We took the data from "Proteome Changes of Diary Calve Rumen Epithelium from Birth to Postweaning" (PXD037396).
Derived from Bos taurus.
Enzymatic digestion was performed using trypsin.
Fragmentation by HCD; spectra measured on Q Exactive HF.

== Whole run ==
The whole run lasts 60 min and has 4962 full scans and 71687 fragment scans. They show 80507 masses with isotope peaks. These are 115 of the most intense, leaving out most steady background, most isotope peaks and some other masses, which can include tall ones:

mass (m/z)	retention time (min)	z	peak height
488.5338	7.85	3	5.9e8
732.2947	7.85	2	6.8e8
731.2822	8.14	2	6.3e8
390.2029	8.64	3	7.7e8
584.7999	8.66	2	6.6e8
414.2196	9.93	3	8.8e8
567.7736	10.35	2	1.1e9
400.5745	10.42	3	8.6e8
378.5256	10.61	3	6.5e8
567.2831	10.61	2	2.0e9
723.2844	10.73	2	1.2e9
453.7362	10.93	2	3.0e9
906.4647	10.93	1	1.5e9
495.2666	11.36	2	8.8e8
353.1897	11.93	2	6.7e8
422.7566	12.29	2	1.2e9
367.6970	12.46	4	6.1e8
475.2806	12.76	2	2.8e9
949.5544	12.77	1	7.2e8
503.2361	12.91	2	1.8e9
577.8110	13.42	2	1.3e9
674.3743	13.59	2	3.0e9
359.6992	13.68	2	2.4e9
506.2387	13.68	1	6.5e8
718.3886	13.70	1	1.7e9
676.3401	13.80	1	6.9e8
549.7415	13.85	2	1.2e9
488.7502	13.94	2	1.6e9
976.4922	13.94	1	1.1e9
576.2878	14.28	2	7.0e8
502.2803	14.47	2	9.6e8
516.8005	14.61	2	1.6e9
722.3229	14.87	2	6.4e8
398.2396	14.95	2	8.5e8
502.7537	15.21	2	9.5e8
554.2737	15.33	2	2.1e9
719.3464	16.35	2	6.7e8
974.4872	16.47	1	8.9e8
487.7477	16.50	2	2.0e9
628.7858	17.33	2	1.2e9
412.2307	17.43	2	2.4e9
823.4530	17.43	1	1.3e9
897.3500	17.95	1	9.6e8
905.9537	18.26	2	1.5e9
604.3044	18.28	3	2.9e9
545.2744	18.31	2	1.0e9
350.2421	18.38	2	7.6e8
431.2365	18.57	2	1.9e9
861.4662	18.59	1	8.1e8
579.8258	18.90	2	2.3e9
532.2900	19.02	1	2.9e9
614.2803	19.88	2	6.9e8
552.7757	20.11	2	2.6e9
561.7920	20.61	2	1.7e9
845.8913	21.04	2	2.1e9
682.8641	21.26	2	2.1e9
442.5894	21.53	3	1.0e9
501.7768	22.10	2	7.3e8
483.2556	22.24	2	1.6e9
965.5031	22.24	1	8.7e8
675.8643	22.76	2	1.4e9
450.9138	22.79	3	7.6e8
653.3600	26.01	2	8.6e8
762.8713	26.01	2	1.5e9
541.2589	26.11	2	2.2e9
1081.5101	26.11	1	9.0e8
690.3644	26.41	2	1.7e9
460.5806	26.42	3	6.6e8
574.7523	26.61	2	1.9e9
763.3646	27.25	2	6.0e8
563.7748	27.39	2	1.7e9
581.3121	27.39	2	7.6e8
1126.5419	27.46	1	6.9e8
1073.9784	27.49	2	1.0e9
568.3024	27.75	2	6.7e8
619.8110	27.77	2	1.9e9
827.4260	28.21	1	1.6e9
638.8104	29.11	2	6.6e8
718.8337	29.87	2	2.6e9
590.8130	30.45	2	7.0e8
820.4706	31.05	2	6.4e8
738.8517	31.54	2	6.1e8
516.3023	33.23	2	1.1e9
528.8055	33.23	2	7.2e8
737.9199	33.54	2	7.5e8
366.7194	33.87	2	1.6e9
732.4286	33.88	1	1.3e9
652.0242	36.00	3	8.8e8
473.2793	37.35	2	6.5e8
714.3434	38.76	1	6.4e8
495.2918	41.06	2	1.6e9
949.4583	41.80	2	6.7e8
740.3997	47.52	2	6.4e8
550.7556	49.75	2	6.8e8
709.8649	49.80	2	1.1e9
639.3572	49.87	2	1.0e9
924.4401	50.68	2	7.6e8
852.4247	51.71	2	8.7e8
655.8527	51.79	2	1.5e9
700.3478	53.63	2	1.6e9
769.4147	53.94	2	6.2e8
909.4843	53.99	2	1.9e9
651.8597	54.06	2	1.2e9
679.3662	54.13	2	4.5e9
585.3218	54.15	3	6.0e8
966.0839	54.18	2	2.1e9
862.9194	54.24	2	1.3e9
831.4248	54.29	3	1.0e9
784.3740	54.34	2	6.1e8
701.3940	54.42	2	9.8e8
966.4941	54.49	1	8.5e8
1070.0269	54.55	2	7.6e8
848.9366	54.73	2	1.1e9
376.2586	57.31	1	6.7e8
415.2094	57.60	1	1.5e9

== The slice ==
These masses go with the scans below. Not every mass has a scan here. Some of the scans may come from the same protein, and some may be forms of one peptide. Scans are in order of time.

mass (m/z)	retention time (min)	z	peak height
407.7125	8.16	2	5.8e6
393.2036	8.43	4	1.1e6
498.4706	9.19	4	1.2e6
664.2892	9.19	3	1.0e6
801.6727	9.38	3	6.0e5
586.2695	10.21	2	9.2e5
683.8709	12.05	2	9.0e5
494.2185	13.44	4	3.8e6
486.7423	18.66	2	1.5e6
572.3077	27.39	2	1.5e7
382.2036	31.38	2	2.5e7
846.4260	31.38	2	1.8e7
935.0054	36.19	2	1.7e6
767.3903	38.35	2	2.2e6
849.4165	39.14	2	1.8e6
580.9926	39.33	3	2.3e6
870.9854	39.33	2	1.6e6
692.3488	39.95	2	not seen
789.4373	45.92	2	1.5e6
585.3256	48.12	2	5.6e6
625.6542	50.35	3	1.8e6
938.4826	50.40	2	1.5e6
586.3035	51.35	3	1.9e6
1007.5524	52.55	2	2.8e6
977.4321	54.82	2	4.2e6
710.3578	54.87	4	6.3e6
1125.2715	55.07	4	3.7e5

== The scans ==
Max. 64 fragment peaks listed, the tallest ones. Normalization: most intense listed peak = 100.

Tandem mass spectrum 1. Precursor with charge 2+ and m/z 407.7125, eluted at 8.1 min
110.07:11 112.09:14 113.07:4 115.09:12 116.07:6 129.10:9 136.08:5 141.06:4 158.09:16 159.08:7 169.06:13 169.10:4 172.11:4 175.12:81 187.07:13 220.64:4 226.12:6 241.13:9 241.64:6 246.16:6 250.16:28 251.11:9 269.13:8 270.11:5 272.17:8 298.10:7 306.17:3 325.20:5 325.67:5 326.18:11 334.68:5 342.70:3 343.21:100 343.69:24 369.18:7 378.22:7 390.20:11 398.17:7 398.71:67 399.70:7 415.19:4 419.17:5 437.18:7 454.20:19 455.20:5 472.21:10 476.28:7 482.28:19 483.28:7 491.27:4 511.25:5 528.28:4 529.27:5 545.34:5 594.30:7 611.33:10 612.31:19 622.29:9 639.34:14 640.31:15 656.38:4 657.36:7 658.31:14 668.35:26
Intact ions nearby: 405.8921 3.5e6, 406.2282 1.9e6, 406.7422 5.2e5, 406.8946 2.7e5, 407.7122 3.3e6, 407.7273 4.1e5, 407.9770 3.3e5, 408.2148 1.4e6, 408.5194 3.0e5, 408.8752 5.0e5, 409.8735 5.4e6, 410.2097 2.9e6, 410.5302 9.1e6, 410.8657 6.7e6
ID: REEGPAR
Chance of being right: 99%
Ion assignments: 175.12 [y1], 246.16 [y2], 343.21 [y3], 529.27 [y5], 658.31 [y6], 415.19 [b3], 472.21 [b4], 640.31 [b6], 158.09 [y1-17], 325.20 [y3-18], 326.18 [y3-17], 269.13 [b2-17], 398.17 [b3-17], 454.20 [b4-18], 622.29 [b6-18], 612.31 [a6], 398.71 [precursor-18^2+], 159.08 [internal EG-28], 169.06 [internal EG-18], 169.10 [internal PA], 187.07 [internal EG], 226.12 [internal GPA], 112.09 [immonium R-17]

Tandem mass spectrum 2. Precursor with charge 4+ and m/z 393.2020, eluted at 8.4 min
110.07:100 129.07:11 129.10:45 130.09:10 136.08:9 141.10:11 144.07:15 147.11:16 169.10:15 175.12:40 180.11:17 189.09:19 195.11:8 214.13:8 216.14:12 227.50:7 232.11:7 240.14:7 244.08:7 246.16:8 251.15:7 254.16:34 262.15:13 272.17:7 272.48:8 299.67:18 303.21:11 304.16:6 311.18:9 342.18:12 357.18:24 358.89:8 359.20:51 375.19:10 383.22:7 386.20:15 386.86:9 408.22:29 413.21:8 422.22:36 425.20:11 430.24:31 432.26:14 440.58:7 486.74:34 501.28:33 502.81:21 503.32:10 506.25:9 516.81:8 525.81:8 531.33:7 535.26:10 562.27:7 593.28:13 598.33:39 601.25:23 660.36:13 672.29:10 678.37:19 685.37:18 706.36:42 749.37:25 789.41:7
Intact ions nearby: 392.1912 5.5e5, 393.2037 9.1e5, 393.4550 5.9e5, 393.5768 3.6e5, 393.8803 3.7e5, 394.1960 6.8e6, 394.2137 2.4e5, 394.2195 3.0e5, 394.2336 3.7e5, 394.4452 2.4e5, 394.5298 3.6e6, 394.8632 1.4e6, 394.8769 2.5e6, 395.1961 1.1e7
ID: RPHDSLHEPAAPSR
Chance of being right: 99%
Ion assignments: 175.12 [y1], 262.15 [y2], 359.20 [y3], 180.11 [y3^2+], 430.24 [y4], 501.28 [y5], 598.33 [y6], 299.67 [y6^2+], 254.16 [b2], 506.25 [b4], 593.28 [b5], 706.36 [b6], 422.22 [b7^2+], 486.74 [b8^2+], 535.26 [b9^2+], 357.18 [b9^3+], 342.18 [y3-17], 413.21 [y4-17], 562.27 [b10-17^2+], 678.37 [a6], 141.10 [internal PA-28], 169.10 [internal PA], 251.15 [internal LH], 110.07 [immonium H]

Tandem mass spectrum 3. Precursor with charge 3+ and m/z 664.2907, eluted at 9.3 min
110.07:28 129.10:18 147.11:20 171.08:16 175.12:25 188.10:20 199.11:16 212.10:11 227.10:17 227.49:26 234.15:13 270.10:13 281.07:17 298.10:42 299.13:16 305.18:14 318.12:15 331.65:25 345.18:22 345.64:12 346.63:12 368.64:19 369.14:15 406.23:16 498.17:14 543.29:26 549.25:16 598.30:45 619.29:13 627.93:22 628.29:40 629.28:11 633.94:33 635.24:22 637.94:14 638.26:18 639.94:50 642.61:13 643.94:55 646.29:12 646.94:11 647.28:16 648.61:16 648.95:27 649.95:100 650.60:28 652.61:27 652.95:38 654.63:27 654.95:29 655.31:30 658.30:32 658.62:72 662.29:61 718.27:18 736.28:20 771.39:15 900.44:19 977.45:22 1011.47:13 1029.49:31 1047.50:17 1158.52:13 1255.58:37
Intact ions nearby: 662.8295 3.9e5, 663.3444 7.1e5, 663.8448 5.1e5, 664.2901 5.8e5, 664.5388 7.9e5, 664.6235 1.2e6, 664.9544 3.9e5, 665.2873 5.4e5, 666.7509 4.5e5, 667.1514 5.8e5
ID: C[+57.0215]HAEHTPEEEIDHTGTK
Chance of being right: 99%
Ion assignments: 147.11 [y1], 305.18 [y3], 406.23 [y4], 543.29 [y5], 658.30 [y6], 771.39 [y7], 900.44 [y8], 1029.49 [y9], 1158.52 [y10], 1255.58 [y11], 628.29 [y11^2+], 298.10 [b2], 369.14 [b3], 498.17 [b4], 635.24 [b5], 318.12 [b5^2+], 736.28 [b6], 368.64 [b6^2+], 129.10 [y1-18], 1011.47 [y9-18], 619.29 [y11-18^2+], 718.27 [b6-18], 270.10 [a2], 658.62 [precursor-17^3+], 110.07 [immonium H]

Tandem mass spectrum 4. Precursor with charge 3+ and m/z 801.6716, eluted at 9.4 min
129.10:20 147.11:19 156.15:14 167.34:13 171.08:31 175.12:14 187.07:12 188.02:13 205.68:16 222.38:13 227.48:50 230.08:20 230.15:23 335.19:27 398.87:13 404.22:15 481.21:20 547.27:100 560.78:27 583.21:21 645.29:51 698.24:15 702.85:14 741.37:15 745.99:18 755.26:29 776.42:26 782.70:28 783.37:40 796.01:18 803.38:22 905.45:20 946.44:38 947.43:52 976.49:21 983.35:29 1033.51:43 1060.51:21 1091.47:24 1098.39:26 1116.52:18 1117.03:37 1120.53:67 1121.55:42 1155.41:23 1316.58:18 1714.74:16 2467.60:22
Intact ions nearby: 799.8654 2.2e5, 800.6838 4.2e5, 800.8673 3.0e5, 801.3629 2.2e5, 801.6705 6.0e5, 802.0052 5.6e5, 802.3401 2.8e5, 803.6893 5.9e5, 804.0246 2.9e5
ID: DNSEHN[+0.9840]GPMDGQSGAETKPDSTK
Chance of being right: 98%
Ion assignments: 147.11 [y1], 335.19 [y3], 547.27 [y5], 776.42 [y7], 905.45 [y8], 976.49 [y9], 1033.51 [y10], 1120.53 [y11], 560.78 [y11^2+], 230.08 [b2], 583.21 [b5], 698.24 [b6], 755.26 [b7], 983.35 [b9], 1098.39 [b10], 1155.41 [b11], 129.10 [y1-18], 230.15 [y2-18], 796.01 [precursor-17^3+]

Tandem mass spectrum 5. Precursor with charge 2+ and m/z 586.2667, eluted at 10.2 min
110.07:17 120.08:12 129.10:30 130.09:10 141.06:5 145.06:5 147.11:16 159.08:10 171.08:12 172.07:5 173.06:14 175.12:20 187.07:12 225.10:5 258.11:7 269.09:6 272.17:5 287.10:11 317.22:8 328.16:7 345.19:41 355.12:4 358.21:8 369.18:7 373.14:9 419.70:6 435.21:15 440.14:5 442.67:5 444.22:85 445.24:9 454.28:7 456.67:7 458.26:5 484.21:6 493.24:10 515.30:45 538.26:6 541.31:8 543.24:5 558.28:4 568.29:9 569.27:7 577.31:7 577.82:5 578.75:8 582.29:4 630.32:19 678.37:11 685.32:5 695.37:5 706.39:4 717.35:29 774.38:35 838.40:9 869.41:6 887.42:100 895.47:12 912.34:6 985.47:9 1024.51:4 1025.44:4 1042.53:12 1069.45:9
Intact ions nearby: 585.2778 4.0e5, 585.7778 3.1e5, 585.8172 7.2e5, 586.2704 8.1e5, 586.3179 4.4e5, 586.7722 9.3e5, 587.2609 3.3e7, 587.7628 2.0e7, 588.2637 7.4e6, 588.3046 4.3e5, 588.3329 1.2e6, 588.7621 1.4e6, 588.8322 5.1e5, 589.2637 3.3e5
ID: GEFC[+57.0215]HSHGIK
Chance of being right: 99%
Ion assignments: 147.11 [y1], 317.22 [y3], 454.28 [y4], 541.31 [y5], 678.37 [y6], 838.40 [y7], 419.70 [y7^2+], 985.47 [y8], 493.24 [y8^2+], 187.07 [b2], 912.34 [b8], 456.67 [b8^2+], 1025.44 [b9], 129.10 [y1-18], 130.09 [y1-17], 159.08 [a2], 110.07 [immonium H], 120.08 [immonium F]

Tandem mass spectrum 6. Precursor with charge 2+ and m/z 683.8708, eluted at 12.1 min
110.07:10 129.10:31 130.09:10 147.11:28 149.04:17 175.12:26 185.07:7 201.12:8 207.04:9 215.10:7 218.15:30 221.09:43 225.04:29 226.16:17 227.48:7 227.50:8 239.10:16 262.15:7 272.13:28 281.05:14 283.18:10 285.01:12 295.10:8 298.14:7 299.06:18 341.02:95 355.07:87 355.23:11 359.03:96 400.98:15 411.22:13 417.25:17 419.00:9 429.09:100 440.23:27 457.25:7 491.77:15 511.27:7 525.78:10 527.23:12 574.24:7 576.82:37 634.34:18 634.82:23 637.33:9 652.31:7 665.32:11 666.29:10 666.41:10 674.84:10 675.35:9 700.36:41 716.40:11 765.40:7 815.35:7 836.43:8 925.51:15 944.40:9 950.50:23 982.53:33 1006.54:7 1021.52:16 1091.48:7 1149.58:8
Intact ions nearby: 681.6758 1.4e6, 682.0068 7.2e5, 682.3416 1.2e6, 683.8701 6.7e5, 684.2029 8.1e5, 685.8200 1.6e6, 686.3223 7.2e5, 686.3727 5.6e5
ID: VDGLGPKPADAQAK
Chance of being right: 99%
Ion assignments: 147.11 [y1], 218.15 [y2], 417.25 [y4], 700.36 [y7], 925.51 [y9], 982.53 [y10], 491.77 [y10^2+], 576.82 [y12^2+], 634.34 [y13^2+], 215.10 [b2], 272.13 [b3], 950.50 [b10], 1021.52 [b11], 511.27 [b11^2+], 1149.58 [b12], 129.10 [y1-18], 130.09 [y1-17], 201.12 [y2-17], 675.35 [precursor-17^2+], 283.18 [internal GPK]

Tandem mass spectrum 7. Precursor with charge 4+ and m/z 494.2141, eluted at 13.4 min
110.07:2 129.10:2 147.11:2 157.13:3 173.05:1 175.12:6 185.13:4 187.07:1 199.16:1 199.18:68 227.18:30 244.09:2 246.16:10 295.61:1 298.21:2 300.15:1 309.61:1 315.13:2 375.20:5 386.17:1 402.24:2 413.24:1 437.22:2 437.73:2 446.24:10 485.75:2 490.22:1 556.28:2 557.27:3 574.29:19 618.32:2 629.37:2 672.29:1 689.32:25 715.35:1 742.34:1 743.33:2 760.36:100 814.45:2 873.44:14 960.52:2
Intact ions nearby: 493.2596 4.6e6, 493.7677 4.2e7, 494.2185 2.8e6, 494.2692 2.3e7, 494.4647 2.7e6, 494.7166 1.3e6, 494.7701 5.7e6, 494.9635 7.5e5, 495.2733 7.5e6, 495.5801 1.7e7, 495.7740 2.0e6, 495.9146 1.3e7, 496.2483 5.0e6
ID: unassigned

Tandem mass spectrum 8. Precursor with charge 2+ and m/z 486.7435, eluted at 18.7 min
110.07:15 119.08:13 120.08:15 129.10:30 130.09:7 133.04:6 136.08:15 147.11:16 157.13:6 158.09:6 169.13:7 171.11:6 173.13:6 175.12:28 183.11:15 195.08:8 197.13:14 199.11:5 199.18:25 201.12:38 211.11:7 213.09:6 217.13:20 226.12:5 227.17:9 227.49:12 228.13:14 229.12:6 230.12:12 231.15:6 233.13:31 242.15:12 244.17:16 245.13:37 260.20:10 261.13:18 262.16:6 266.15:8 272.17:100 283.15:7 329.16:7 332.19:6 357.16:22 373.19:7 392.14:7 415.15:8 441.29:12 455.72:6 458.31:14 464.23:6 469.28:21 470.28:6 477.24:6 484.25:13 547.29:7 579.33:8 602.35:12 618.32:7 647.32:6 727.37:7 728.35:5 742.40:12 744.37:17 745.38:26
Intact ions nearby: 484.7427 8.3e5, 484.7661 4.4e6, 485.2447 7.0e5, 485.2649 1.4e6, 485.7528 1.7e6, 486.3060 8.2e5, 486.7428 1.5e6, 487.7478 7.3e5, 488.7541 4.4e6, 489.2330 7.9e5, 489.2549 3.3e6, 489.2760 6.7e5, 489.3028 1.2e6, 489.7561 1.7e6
ID: EVPYPDPR
Chance of being right: 80%
Ion assignments: 175.12 [y1], 272.17 [y2], 484.25 [y4], 647.32 [y5], 744.37 [y6], 229.12 [b2], 158.09 [y1-17], 211.11 [b2-18], 201.12 [a2], 136.08 [immonium Y]

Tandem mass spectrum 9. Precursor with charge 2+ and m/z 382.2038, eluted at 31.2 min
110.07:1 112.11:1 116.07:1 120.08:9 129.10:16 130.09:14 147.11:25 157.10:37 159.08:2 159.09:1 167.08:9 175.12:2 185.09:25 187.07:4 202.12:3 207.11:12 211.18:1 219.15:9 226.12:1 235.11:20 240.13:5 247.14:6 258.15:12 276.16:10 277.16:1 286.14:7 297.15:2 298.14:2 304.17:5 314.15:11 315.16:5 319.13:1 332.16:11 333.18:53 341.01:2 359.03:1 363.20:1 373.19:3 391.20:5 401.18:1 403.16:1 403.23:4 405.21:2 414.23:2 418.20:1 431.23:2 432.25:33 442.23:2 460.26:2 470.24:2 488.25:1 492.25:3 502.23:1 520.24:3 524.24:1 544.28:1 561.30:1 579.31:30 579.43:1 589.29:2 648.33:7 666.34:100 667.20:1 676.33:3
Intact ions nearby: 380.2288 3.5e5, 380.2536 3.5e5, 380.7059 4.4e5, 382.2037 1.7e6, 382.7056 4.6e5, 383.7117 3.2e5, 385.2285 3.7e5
ID: PSFVGEK
Chance of being right: 99%
Ion assignments: 147.11 [y1], 276.16 [y2], 333.18 [y3], 432.25 [y4], 579.31 [y5], 666.34 [y6], 185.09 [b2], 332.16 [b3], 431.23 [b4], 488.25 [b5], 129.10 [y1-18], 130.09 [y1-17], 258.15 [y2-18], 315.16 [y3-18], 414.23 [y4-18], 561.30 [y5-18], 648.33 [y6-18], 167.08 [b2-18], 314.15 [b3-18], 470.24 [b5-18], 157.10 [a2], 304.17 [a3], 403.23 [a4], 460.26 [a5], 159.08 [internal GE-28], 187.07 [internal GE], 207.11 [internal SF-28], 219.15 [internal FV-28], 235.11 [internal SF], 247.14 [internal FV], 286.14 [internal VGE], 391.20 [internal SFVG], 120.08 [immonium F]

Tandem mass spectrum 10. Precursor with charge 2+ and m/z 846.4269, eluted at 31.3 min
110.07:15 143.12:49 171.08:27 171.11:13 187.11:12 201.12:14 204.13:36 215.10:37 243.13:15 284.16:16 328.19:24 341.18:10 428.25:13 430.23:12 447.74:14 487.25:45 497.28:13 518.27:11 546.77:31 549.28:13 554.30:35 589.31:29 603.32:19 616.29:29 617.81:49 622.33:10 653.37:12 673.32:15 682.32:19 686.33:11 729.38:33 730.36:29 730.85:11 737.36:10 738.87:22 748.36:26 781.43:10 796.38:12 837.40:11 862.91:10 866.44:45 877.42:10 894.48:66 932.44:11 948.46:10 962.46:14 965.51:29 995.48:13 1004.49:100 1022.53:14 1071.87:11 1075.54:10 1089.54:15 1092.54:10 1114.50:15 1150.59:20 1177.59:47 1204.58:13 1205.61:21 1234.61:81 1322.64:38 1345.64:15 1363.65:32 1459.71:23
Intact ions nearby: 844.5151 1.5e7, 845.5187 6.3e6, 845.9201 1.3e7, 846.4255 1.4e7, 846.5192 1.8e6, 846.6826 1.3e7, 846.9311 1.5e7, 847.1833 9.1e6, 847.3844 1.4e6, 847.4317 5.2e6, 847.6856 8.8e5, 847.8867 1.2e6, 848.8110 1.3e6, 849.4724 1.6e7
ID: not identified
Seems to contain ions of: VDIEGPDVHLEGPEGK, charge 2, m/z 845.92; its peaks: 204.13 [y2], 215.10 [b2], 328.19 [b3], 487.25 [y5], 616.29 [y6], 729.38 [y7], 866.44 [y8], 962.46 [b9], 965.51 [y9], 1075.54 [b10], 1177.59 [y11], 1204.58 [b11], 1234.61 [y12], 1363.65 [y13]

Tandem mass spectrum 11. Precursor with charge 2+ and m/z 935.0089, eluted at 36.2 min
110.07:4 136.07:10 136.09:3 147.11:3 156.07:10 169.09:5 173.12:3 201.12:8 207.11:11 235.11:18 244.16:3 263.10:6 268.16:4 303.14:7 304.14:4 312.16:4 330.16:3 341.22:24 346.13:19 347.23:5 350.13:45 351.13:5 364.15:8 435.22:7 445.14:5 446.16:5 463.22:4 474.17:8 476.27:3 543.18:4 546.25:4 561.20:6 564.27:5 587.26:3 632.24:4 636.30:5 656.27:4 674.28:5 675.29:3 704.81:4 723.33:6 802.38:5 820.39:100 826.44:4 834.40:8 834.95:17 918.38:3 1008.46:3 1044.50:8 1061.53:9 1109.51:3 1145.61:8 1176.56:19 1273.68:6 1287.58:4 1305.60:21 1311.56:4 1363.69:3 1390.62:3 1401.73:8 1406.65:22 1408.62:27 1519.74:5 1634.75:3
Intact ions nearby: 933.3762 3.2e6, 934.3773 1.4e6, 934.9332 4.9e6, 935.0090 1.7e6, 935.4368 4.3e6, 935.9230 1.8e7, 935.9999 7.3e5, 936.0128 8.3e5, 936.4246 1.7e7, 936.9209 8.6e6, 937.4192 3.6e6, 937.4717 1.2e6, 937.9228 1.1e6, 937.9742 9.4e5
ID: SLPAVQQGSLDEDLIRK
Chance of being right: 90%
Ion assignments: 1145.61 [y10], 1273.68 [y11], 1401.73 [y12], 834.95 [y15^2+], 201.12 [b2], 826.44 [y15-17^2+]
Apparently also in the isolation window: YADLTEDQLPSC[+57.0215]ESLK, charge 2, m/z 934.93; its peaks: 235.11 [b2], 347.23 [y3], 350.13 [b3], 463.22 [b4], 476.27 [y4], 564.27 [b5], 636.30 [y5], 723.33 [y6], 820.39 [y7], 1061.53 [y9], 1176.56 [y10], 1305.60 [y11], 1406.65 [y12], 1634.75 [y14]

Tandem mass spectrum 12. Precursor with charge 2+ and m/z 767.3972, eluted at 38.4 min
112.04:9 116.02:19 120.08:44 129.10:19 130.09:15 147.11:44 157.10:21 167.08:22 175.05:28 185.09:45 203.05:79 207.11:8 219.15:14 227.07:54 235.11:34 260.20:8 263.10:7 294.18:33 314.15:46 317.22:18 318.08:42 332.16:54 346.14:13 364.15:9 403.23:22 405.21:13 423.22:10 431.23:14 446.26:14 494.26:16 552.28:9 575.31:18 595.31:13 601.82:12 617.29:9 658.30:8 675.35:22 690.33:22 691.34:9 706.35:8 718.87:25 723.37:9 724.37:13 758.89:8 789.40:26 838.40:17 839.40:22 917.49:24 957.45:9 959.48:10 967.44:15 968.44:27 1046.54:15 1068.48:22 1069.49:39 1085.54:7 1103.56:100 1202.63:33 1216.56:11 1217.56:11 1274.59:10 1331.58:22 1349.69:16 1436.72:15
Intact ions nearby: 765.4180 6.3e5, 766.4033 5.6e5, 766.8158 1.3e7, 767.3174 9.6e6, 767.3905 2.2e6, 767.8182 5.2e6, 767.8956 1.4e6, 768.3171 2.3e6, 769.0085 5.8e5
Compared with scan 9, this peptide measures about 770.39 Da heavier. Recurring here: scan 9's b2, b3, b4 and y1. Shifted by that mass: that scan's y2 to 1046.54 (y9 here), y3 to 1103.56 (y10 here), y4 to 1202.63 (y11 here), y5 to 1349.69 (y12 here), y6 to 1436.72 (y13 here).
ID: PSFVGEKVDEEGLK
Chance of being right: 99%
Ion assignments: 147.11 [y1], 260.20 [y2], 317.22 [y3], 446.26 [y4], 575.31 [y5], 690.33 [y6], 789.40 [y7], 917.49 [y8], 1046.54 [y9], 1103.56 [y10], 552.28 [y10^2+], 1202.63 [y11], 601.82 [y11^2+], 1349.69 [y12], 675.35 [y12^2+], 1436.72 [y13], 718.87 [y13^2+], 185.09 [b2], 332.16 [b3], 431.23 [b4], 617.29 [b6], 959.48 [b9], 1217.56 [b11], 1274.59 [b12], 129.10 [y1-18], 130.09 [y1-17], 1085.54 [y10-18], 167.08 [b2-18], 314.15 [b3-18], 157.10 [a2], 403.23 [a4], 207.11 [internal SF-28], 235.11 [internal SF], 120.08 [immonium F]

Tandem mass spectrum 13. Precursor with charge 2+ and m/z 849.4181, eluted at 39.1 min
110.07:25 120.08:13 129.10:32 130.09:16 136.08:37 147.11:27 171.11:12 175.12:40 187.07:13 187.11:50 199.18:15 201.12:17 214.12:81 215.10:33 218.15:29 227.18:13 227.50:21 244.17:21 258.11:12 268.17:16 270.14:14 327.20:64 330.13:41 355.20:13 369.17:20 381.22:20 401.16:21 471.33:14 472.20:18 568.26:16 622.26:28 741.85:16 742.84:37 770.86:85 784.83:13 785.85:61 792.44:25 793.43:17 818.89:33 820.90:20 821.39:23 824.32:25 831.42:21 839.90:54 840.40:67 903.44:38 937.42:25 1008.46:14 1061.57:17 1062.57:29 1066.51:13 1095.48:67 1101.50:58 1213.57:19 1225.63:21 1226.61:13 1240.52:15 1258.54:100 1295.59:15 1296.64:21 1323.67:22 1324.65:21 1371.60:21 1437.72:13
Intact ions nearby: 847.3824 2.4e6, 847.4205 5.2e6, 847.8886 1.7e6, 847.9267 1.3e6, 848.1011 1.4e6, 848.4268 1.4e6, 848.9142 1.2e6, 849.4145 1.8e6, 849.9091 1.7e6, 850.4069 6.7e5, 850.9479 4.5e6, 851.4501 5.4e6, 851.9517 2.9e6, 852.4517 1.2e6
ID: VNLIYGTISDGC[+57.0215]TER
Chance of being right: 99%
Ion assignments: 175.12 [y1], 622.26 [y5], 824.32 [y7], 1095.48 [y10], 1258.54 [y11], 214.12 [b2], 327.20 [b3], 1240.52 [y11-18], 840.40 [precursor-18^2+], 136.08 [immonium Y]

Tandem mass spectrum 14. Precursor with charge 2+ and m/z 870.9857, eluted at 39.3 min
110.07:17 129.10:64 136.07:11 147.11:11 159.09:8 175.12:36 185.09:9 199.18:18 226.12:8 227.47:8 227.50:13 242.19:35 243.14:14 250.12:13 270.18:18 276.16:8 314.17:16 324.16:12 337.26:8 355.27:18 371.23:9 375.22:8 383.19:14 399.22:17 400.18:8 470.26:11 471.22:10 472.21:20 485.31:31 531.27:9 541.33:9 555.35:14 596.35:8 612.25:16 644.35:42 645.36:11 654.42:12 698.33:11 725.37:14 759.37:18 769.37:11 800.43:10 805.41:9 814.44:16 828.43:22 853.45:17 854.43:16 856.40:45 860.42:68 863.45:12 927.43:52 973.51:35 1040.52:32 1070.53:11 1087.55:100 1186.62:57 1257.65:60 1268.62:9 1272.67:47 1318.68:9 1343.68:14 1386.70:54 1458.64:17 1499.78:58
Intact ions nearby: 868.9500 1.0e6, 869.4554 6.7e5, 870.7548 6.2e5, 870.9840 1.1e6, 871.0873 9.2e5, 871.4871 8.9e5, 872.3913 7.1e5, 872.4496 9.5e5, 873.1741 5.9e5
ID: LKLEAVNITDLNQNR
Chance of being right: 99%
Ion assignments: 175.12 [y1], 531.27 [y4], 644.35 [y5], 860.42 [y7], 973.51 [y8], 1087.55 [y9], 1186.62 [y10], 1257.65 [y11], 1386.70 [y12], 1499.78 [y13], 814.44 [y14^2+], 242.19 [b2], 355.27 [b3], 555.35 [b5], 654.42 [b6], 1070.53 [y9-17], 337.26 [b3-18], 314.17 [internal LEA], 371.23 [internal KLE], 471.22 [internal DLNQ]

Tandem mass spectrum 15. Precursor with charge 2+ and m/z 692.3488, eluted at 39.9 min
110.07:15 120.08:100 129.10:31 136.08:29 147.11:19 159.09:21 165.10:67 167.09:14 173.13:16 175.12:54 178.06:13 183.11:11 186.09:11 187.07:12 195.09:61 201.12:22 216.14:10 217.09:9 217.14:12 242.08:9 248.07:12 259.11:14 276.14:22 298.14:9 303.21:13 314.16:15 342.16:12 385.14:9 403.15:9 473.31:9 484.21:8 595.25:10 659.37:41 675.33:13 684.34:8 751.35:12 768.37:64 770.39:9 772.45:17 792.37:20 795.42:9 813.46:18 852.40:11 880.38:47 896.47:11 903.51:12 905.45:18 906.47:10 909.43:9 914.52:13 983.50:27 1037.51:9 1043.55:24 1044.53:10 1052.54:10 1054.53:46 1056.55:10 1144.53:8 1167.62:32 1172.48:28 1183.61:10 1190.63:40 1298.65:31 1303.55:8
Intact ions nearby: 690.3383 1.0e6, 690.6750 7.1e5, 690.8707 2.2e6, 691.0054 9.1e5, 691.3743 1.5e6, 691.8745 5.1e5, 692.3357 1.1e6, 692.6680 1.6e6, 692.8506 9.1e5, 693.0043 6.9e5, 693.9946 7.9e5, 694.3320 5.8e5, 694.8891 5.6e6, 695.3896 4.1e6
ID: VTMFLTDSN[+0.9840]NIK
Chance of being right: 40%
Not ruled out: VTMFLTDSNN[+0.9840]IK (prob. 25%)
Positional isomers that this scan does not fully resolve.
Ion assignments (first sequence): 147.11 [y1], 792.37 [y7], 905.45 [y8], 1052.54 [y9], 201.12 [b2], 129.10 [y1-18], 183.11 [b2-18], 314.16 [b3-18], 173.13 [a2], 120.08 [immonium F]

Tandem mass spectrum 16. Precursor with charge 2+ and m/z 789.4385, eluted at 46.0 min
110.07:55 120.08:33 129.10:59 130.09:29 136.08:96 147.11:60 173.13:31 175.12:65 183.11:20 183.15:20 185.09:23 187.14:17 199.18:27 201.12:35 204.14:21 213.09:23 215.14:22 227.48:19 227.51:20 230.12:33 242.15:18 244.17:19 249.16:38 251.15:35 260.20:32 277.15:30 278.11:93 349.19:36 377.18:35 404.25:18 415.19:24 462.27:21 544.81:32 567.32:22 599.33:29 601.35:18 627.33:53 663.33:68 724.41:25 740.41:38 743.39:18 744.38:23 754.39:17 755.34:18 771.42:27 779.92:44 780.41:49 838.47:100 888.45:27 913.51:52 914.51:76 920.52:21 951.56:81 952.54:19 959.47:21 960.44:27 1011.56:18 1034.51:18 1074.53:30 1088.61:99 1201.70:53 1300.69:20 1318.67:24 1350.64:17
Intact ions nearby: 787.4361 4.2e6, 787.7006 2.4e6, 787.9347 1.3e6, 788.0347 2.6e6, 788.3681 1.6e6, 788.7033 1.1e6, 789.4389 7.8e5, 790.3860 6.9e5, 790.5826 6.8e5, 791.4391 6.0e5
ID: GGYVLHIGTLYGSLK
Chance of being right: 99%
Ion assignments: 147.11 [y1], 260.20 [y2], 404.25 [y4], 567.32 [y5], 838.47 [y8], 951.56 [y9], 1088.61 [y10], 544.81 [y10^2+], 1201.70 [y11], 601.35 [y11^2+], 278.11 [b3], 377.18 [b4], 627.33 [b6], 740.41 [b7], 1011.56 [b10], 1318.67 [b13], 129.10 [y1-18], 130.09 [y1-17], 1300.69 [b13-18], 349.19 [a4], 599.33 [a6], 173.13 [internal SL-28], 183.11 [internal SL-18], 187.14 [internal TL-28], 201.12 [internal SL], 215.14 [internal TL], 249.16 [internal LY-28], 251.15 [internal LH], 277.15 [internal LY], 110.07 [immonium H], 136.08 [immonium Y]

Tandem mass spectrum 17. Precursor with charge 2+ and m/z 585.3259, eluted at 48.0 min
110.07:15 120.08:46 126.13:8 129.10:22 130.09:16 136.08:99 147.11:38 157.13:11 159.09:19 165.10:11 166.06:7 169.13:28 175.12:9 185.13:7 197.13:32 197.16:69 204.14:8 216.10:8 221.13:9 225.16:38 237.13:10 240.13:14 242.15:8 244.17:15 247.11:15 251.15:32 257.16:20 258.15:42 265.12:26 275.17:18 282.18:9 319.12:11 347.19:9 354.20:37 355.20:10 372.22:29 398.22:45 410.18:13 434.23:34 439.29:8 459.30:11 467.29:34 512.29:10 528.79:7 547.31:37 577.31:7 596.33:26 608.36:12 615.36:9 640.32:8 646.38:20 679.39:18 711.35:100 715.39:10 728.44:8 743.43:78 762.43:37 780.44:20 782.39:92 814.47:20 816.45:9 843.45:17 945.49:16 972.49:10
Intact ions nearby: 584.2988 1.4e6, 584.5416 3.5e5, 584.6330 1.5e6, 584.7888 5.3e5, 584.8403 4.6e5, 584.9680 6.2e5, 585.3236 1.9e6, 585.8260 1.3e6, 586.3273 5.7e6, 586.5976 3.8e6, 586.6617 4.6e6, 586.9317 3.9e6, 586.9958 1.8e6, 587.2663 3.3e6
ID: IQEPKDALQK
Chance of being right: 90%
Ion assignments: 147.11 [y1], 275.17 [y2], 459.30 [y4], 528.79 [y9^2+], 242.15 [b2], 596.33 [b5], 711.35 [b6], 782.39 [b7], 512.29 [b9^2+], 129.10 [y1-18], 130.09 [y1-17], 257.16 [y2-18], 258.15 [y2-17]

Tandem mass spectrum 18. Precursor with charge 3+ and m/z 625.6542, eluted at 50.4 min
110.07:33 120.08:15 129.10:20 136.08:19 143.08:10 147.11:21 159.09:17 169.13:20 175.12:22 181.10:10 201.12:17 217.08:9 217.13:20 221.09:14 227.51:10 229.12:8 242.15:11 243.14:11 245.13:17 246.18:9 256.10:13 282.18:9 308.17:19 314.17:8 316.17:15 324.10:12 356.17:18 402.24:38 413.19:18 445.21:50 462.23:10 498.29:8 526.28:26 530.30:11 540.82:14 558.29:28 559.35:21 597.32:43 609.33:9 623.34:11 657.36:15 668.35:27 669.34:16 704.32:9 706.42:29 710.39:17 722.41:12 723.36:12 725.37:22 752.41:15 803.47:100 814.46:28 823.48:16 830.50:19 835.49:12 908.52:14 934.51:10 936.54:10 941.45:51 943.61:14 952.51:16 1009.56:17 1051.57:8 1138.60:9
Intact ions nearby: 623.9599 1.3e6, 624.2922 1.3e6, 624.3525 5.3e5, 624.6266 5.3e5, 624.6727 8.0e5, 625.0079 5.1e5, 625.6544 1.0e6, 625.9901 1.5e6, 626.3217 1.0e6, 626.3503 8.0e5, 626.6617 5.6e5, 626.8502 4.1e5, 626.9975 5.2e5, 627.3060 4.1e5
ID: AFHGLAAGTDMPFAEIVK
Chance of being right: 99%
Ion assignments: 147.11 [y1], 246.18 [y2], 559.35 [y5], 706.42 [y6], 803.47 [y7], 402.24 [y7^2+], 934.51 [y8], 356.17 [b3], 413.19 [b4], 526.28 [b5], 597.32 [b6], 668.35 [b7], 725.37 [b8], 941.45 [b10], 129.10 [y1-18], 723.36 [y14-17^2+], 462.23 [b10-18^2+], 498.29 [a5], 143.08 [internal AA], 217.08 [internal TD], 217.13 [internal PF-28], 245.13 [internal PF], 308.17 [internal HGL], 314.17 [internal AEI], 316.17 [internal PFA], 445.21 [internal PFAE], 558.29 [internal PFAEI], 657.36 [internal PFAEIV], 110.07 [immonium H], 120.08 [immonium F]

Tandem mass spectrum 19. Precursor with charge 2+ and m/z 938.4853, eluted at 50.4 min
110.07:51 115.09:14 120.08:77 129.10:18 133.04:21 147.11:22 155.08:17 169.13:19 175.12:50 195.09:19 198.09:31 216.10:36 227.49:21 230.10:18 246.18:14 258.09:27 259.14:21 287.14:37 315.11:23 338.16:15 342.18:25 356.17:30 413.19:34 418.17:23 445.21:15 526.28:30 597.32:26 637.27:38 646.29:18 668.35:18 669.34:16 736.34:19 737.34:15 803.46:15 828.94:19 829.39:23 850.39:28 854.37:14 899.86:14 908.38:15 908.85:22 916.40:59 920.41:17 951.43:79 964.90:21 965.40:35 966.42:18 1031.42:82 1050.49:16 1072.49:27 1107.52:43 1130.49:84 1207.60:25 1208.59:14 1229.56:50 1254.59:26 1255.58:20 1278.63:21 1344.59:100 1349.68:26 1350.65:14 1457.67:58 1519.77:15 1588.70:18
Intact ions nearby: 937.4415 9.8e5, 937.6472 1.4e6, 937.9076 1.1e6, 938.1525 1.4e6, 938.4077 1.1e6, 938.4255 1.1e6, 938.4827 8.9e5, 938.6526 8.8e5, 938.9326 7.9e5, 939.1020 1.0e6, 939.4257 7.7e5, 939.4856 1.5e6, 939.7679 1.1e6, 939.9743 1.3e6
ID: AFHGLAAGTDMPFAEIVK isolated at M+1
Chance of being right: 85%
Ion assignments: 147.11 [y1], 246.18 [y2], 803.46 [y7], 1207.60 [y11], 1278.63 [y12], 1349.68 [y13], 1519.77 [y15], 356.17 [b3], 413.19 [b4], 526.28 [b5], 597.32 [b6], 668.35 [b7], 1072.49 [b11], 129.10 [y1-18], 338.16 [b3-18], 445.21 [internal PFAE], 110.07 [immonium H], 120.08 [immonium F]

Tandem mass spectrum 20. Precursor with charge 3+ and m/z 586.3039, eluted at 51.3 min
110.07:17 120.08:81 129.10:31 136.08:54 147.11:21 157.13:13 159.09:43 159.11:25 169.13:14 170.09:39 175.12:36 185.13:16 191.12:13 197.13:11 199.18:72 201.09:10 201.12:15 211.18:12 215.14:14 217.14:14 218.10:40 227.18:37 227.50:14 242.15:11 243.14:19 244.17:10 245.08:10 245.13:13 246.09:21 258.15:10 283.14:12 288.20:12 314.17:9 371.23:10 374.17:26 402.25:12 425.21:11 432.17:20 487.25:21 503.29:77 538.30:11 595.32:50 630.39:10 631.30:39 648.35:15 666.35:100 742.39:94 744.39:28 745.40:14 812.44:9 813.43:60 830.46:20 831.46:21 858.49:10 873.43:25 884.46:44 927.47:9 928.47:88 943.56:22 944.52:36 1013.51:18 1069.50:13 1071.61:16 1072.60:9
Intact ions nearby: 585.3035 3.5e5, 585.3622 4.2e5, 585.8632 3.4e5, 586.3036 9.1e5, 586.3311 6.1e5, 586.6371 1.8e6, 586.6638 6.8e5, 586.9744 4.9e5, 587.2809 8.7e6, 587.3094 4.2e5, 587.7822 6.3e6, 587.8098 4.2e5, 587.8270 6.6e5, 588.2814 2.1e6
ID: KEPFELEAFYTNLR
Chance of being right: 99%
Ion assignments: 175.12 [y1], 288.20 [y2], 402.25 [y3], 503.29 [y4], 666.35 [y5], 813.43 [y6], 884.46 [y7], 1013.51 [y8], 258.15 [b2], 631.30 [b5], 744.39 [b6], 873.43 [b7], 648.35 [y5-18], 314.17 [internal LEA], 374.17 [internal EPF], 487.25 [internal PFEL], 120.08 [immonium F], 136.08 [immonium Y]
Apparently also in the isolation window: NMWFGLYSR, charge 2, m/z 587.28; its peaks: 246.09 [b2], 425.21 [y3], 432.17 [b3], 538.30 [y4], 595.32 [y5], 742.39 [y6], 928.47 [y7]

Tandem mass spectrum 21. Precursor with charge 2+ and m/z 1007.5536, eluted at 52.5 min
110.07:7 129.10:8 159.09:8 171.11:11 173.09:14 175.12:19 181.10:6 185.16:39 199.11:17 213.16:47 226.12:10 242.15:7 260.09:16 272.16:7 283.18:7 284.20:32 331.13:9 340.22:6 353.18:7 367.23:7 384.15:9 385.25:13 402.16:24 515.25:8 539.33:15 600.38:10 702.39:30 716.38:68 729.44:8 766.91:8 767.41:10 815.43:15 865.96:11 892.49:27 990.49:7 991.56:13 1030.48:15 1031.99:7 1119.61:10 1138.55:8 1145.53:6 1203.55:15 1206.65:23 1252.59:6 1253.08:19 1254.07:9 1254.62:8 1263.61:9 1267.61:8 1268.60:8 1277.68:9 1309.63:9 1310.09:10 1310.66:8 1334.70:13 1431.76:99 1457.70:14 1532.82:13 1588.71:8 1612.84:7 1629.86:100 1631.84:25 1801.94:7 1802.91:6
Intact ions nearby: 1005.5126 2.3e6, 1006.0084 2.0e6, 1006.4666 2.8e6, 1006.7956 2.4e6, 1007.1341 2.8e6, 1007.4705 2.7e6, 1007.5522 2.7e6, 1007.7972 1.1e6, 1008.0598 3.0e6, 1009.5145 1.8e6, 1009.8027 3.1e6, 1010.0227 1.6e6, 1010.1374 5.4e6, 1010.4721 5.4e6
ID: LVATPTPGASQVYEALLQR
Chance of being right: 99%
Ion assignments: 175.12 [y1], 600.38 [y5], 892.49 [y7], 991.56 [y8], 1119.61 [y9], 1206.65 [y10], 1277.68 [y11], 1334.70 [y12], 1431.76 [y13], 716.38 [y13^2+], 1532.82 [y14], 766.91 [y14^2+], 1629.86 [y15], 815.43 [y15^2+], 865.96 [y16^2+], 1801.94 [y17], 213.16 [b2], 284.20 [b3], 385.25 [b4], 1612.84 [y15-17], 367.23 [b4-18], 185.16 [a2], 171.11 [internal VA], 173.09 [internal AT], 199.11 [internal TP], 226.12 [internal PGA], 242.15 [internal LQ], 272.16 [internal VAT], 353.18 [internal PTPG], 767.41 [y14^2+ iso1]

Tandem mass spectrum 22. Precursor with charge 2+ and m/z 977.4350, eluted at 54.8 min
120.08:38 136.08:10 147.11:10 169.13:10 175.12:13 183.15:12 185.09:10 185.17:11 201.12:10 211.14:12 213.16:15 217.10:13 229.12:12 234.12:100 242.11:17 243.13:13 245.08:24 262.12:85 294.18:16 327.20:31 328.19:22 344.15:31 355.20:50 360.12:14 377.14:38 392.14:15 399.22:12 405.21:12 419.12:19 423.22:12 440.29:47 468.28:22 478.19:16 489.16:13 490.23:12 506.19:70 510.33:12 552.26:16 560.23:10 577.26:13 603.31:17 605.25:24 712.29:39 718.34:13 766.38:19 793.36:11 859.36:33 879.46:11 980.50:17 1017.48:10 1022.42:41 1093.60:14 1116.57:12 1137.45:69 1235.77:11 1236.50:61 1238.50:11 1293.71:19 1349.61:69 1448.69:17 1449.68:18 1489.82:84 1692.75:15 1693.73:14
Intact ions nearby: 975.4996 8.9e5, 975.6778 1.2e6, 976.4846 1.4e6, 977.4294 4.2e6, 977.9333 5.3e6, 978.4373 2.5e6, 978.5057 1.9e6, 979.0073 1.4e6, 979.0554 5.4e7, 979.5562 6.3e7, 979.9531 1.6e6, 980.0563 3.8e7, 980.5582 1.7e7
ID: NFDEVLVDYFC[+57.0215]EEFK
Chance of being right: 99%
Ion assignments: 147.11 [y1], 294.18 [y2], 423.22 [y3], 552.26 [y4], 712.29 [y5], 859.36 [y6], 1022.42 [y7], 1137.45 [y8], 1349.61 [y10], 1448.69 [y11], 1692.75 [y13], 262.12 [b2], 377.14 [b3], 506.19 [b4], 605.25 [b5], 718.34 [b6], 405.21 [y3-18], 560.23 [y8-18^2+], 360.12 [b3-17], 489.16 [b4-17], 234.12 [a2], 478.19 [a4], 577.26 [a5], 185.17 [internal VL-28], 201.12 [internal EV-28], 213.16 [internal VL], 229.12 [internal EV], 245.08 [internal DE], 328.19 [internal LVD], 344.15 [internal DEV], 392.14 [internal FDE], 419.12 [internal C[+57.0215]EE], 120.08 [immonium F], 136.08 [immonium Y], 1449.68 [y11 iso1]

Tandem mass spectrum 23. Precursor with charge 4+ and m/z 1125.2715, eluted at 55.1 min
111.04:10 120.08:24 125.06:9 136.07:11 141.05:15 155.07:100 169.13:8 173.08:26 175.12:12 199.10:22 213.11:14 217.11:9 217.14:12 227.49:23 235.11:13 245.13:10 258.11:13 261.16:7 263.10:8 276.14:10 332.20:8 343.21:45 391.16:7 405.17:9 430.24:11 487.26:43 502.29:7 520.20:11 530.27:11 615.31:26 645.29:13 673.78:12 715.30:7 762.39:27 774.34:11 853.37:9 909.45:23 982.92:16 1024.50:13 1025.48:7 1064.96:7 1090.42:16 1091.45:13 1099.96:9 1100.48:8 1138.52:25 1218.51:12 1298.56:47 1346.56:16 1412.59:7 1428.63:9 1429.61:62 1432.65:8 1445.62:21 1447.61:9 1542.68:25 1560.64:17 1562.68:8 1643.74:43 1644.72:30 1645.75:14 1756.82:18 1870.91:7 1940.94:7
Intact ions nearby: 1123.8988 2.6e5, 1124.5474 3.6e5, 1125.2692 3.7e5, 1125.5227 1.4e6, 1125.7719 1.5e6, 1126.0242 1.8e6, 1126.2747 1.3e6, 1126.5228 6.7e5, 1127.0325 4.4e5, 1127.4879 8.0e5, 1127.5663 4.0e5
ID: LMGDLDENSDQQVDFQEYAVFLALITIMC[+57.0215]NDFFQGSPAR
Chance of being right: 99%
Ion assignments: 175.12 [y1], 343.21 [y3], 430.24 [y4], 487.26 [y5], 615.31 [y6], 762.39 [y7], 909.45 [y8], 1024.50 [y9], 1138.52 [y10], 1298.56 [y11], 1429.61 [y12], 715.30 [y12^2+], 1542.68 [y13], 1643.74 [y14], 1756.82 [y15], 1940.94 [y17], 245.13 [b2], 530.27 [b5], 645.29 [b6], 774.34 [b7], 1090.42 [b10], 1218.51 [b11], 1346.56 [b12], 1445.62 [b13], 1560.64 [b14], 1412.59 [y12-17], 217.14 [a2], 258.11 [internal QE], 261.16 [internal FL], 263.10 [internal DF], 276.14 [internal FQ], 332.20 [internal FLA], 391.16 [internal DFQ], 520.20 [internal DFQE], 120.08 [immonium F], 136.07 [immonium Y]

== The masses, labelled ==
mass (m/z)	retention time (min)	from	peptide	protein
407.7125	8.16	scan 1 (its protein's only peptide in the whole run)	REEGPAR	CCDC9B (rests on one peptide)
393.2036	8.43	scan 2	RPHDSLHEPAAPSR	ANKS1A
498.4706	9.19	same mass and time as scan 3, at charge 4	C[+57.0215]HAEHTPEEEIDHTGTK	HSPA4L
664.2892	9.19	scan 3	C[+57.0215]HAEHTPEEEIDHTGTK	HSPA4L
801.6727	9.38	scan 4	DNSEHN[+0.9840]GPMDGQSGAETKPDSTK	HSPA4L
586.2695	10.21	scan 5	GEFC[+57.0215]HSHGIK	UBA1
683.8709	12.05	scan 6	VDGLGPKPADAQAK	ASPSCR1
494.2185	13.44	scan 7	not assigned	-
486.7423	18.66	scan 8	EVPYPDPR (uncertain)	HSPA4L, if the peptide is right
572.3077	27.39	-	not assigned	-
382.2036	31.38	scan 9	PSFVGEK	S100A2
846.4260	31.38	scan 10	not assigned	-
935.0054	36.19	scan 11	SLPAVQQGSLDEDLIRK	UBA1
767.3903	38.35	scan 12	PSFVGEKVDEEGLK	S100A2
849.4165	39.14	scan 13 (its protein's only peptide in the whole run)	VNLIYGTISDGC[+57.0215]TER	MOB3A (rests on one peptide)
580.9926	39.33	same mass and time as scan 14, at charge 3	LKLEAVNITDLNQNR	IL1RN
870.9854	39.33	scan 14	LKLEAVNITDLNQNR	IL1RN
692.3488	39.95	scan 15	VTMFLTDSN[+0.9840]NIK (only a guess)	KARS1, if the peptide is right
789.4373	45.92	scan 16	GGYVLHIGTLYGSLK	AARS1
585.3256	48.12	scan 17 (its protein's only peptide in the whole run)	IQEPKDALQK	EPS8L3 (rests on one peptide)
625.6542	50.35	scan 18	AFHGLAAGTDMPFAEIVK	XYLB
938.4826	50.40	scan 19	AFHGLAAGTDMPFAEIVK isolated at M+1	XYLB
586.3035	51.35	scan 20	KEPFELEAFYTNLR	HSPA4L
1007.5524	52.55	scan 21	LVATPTPGASQVYEALLQR	XYLB
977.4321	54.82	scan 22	NFDEVLVDYFC[+57.0215]EEFK	HSPA4L
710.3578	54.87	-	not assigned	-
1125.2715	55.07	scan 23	LMGDLDENSDQQVDFQEYAVFLALITIMC[+57.0215]NDFFQGSPAR	S100A2

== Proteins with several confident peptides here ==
- Scans 3, 4, 20 and 22: 4 peptides of Heat shock 70 kDa protein 4L (HSPA4L, A0A3Q1M7L5). These scans cover residues 418-432, 620-633, 724-740 and 986-1008 of its 1023 residues. Scan 8 may belong here too.
- Scans 5 and 11: 2 peptides of Ubiquitin-like modifier-activating enzyme 1 (UBA1, A3KMV5). These scans cover residues 176-185 and 369-385 of its 1058 residues.
- Scans 9, 12 and 23: 3 peptides of Protein S100-A2 (S100A2, P10462). These scans cover residues 43-56 and 58-96 of its 97 residues.
- Scans 18, 19 and 21: 2 peptides of Xylulose kinase (XYLB, A0ABI0NLG3). These scans cover residues 477-494 and 501-519 of its 536 residues.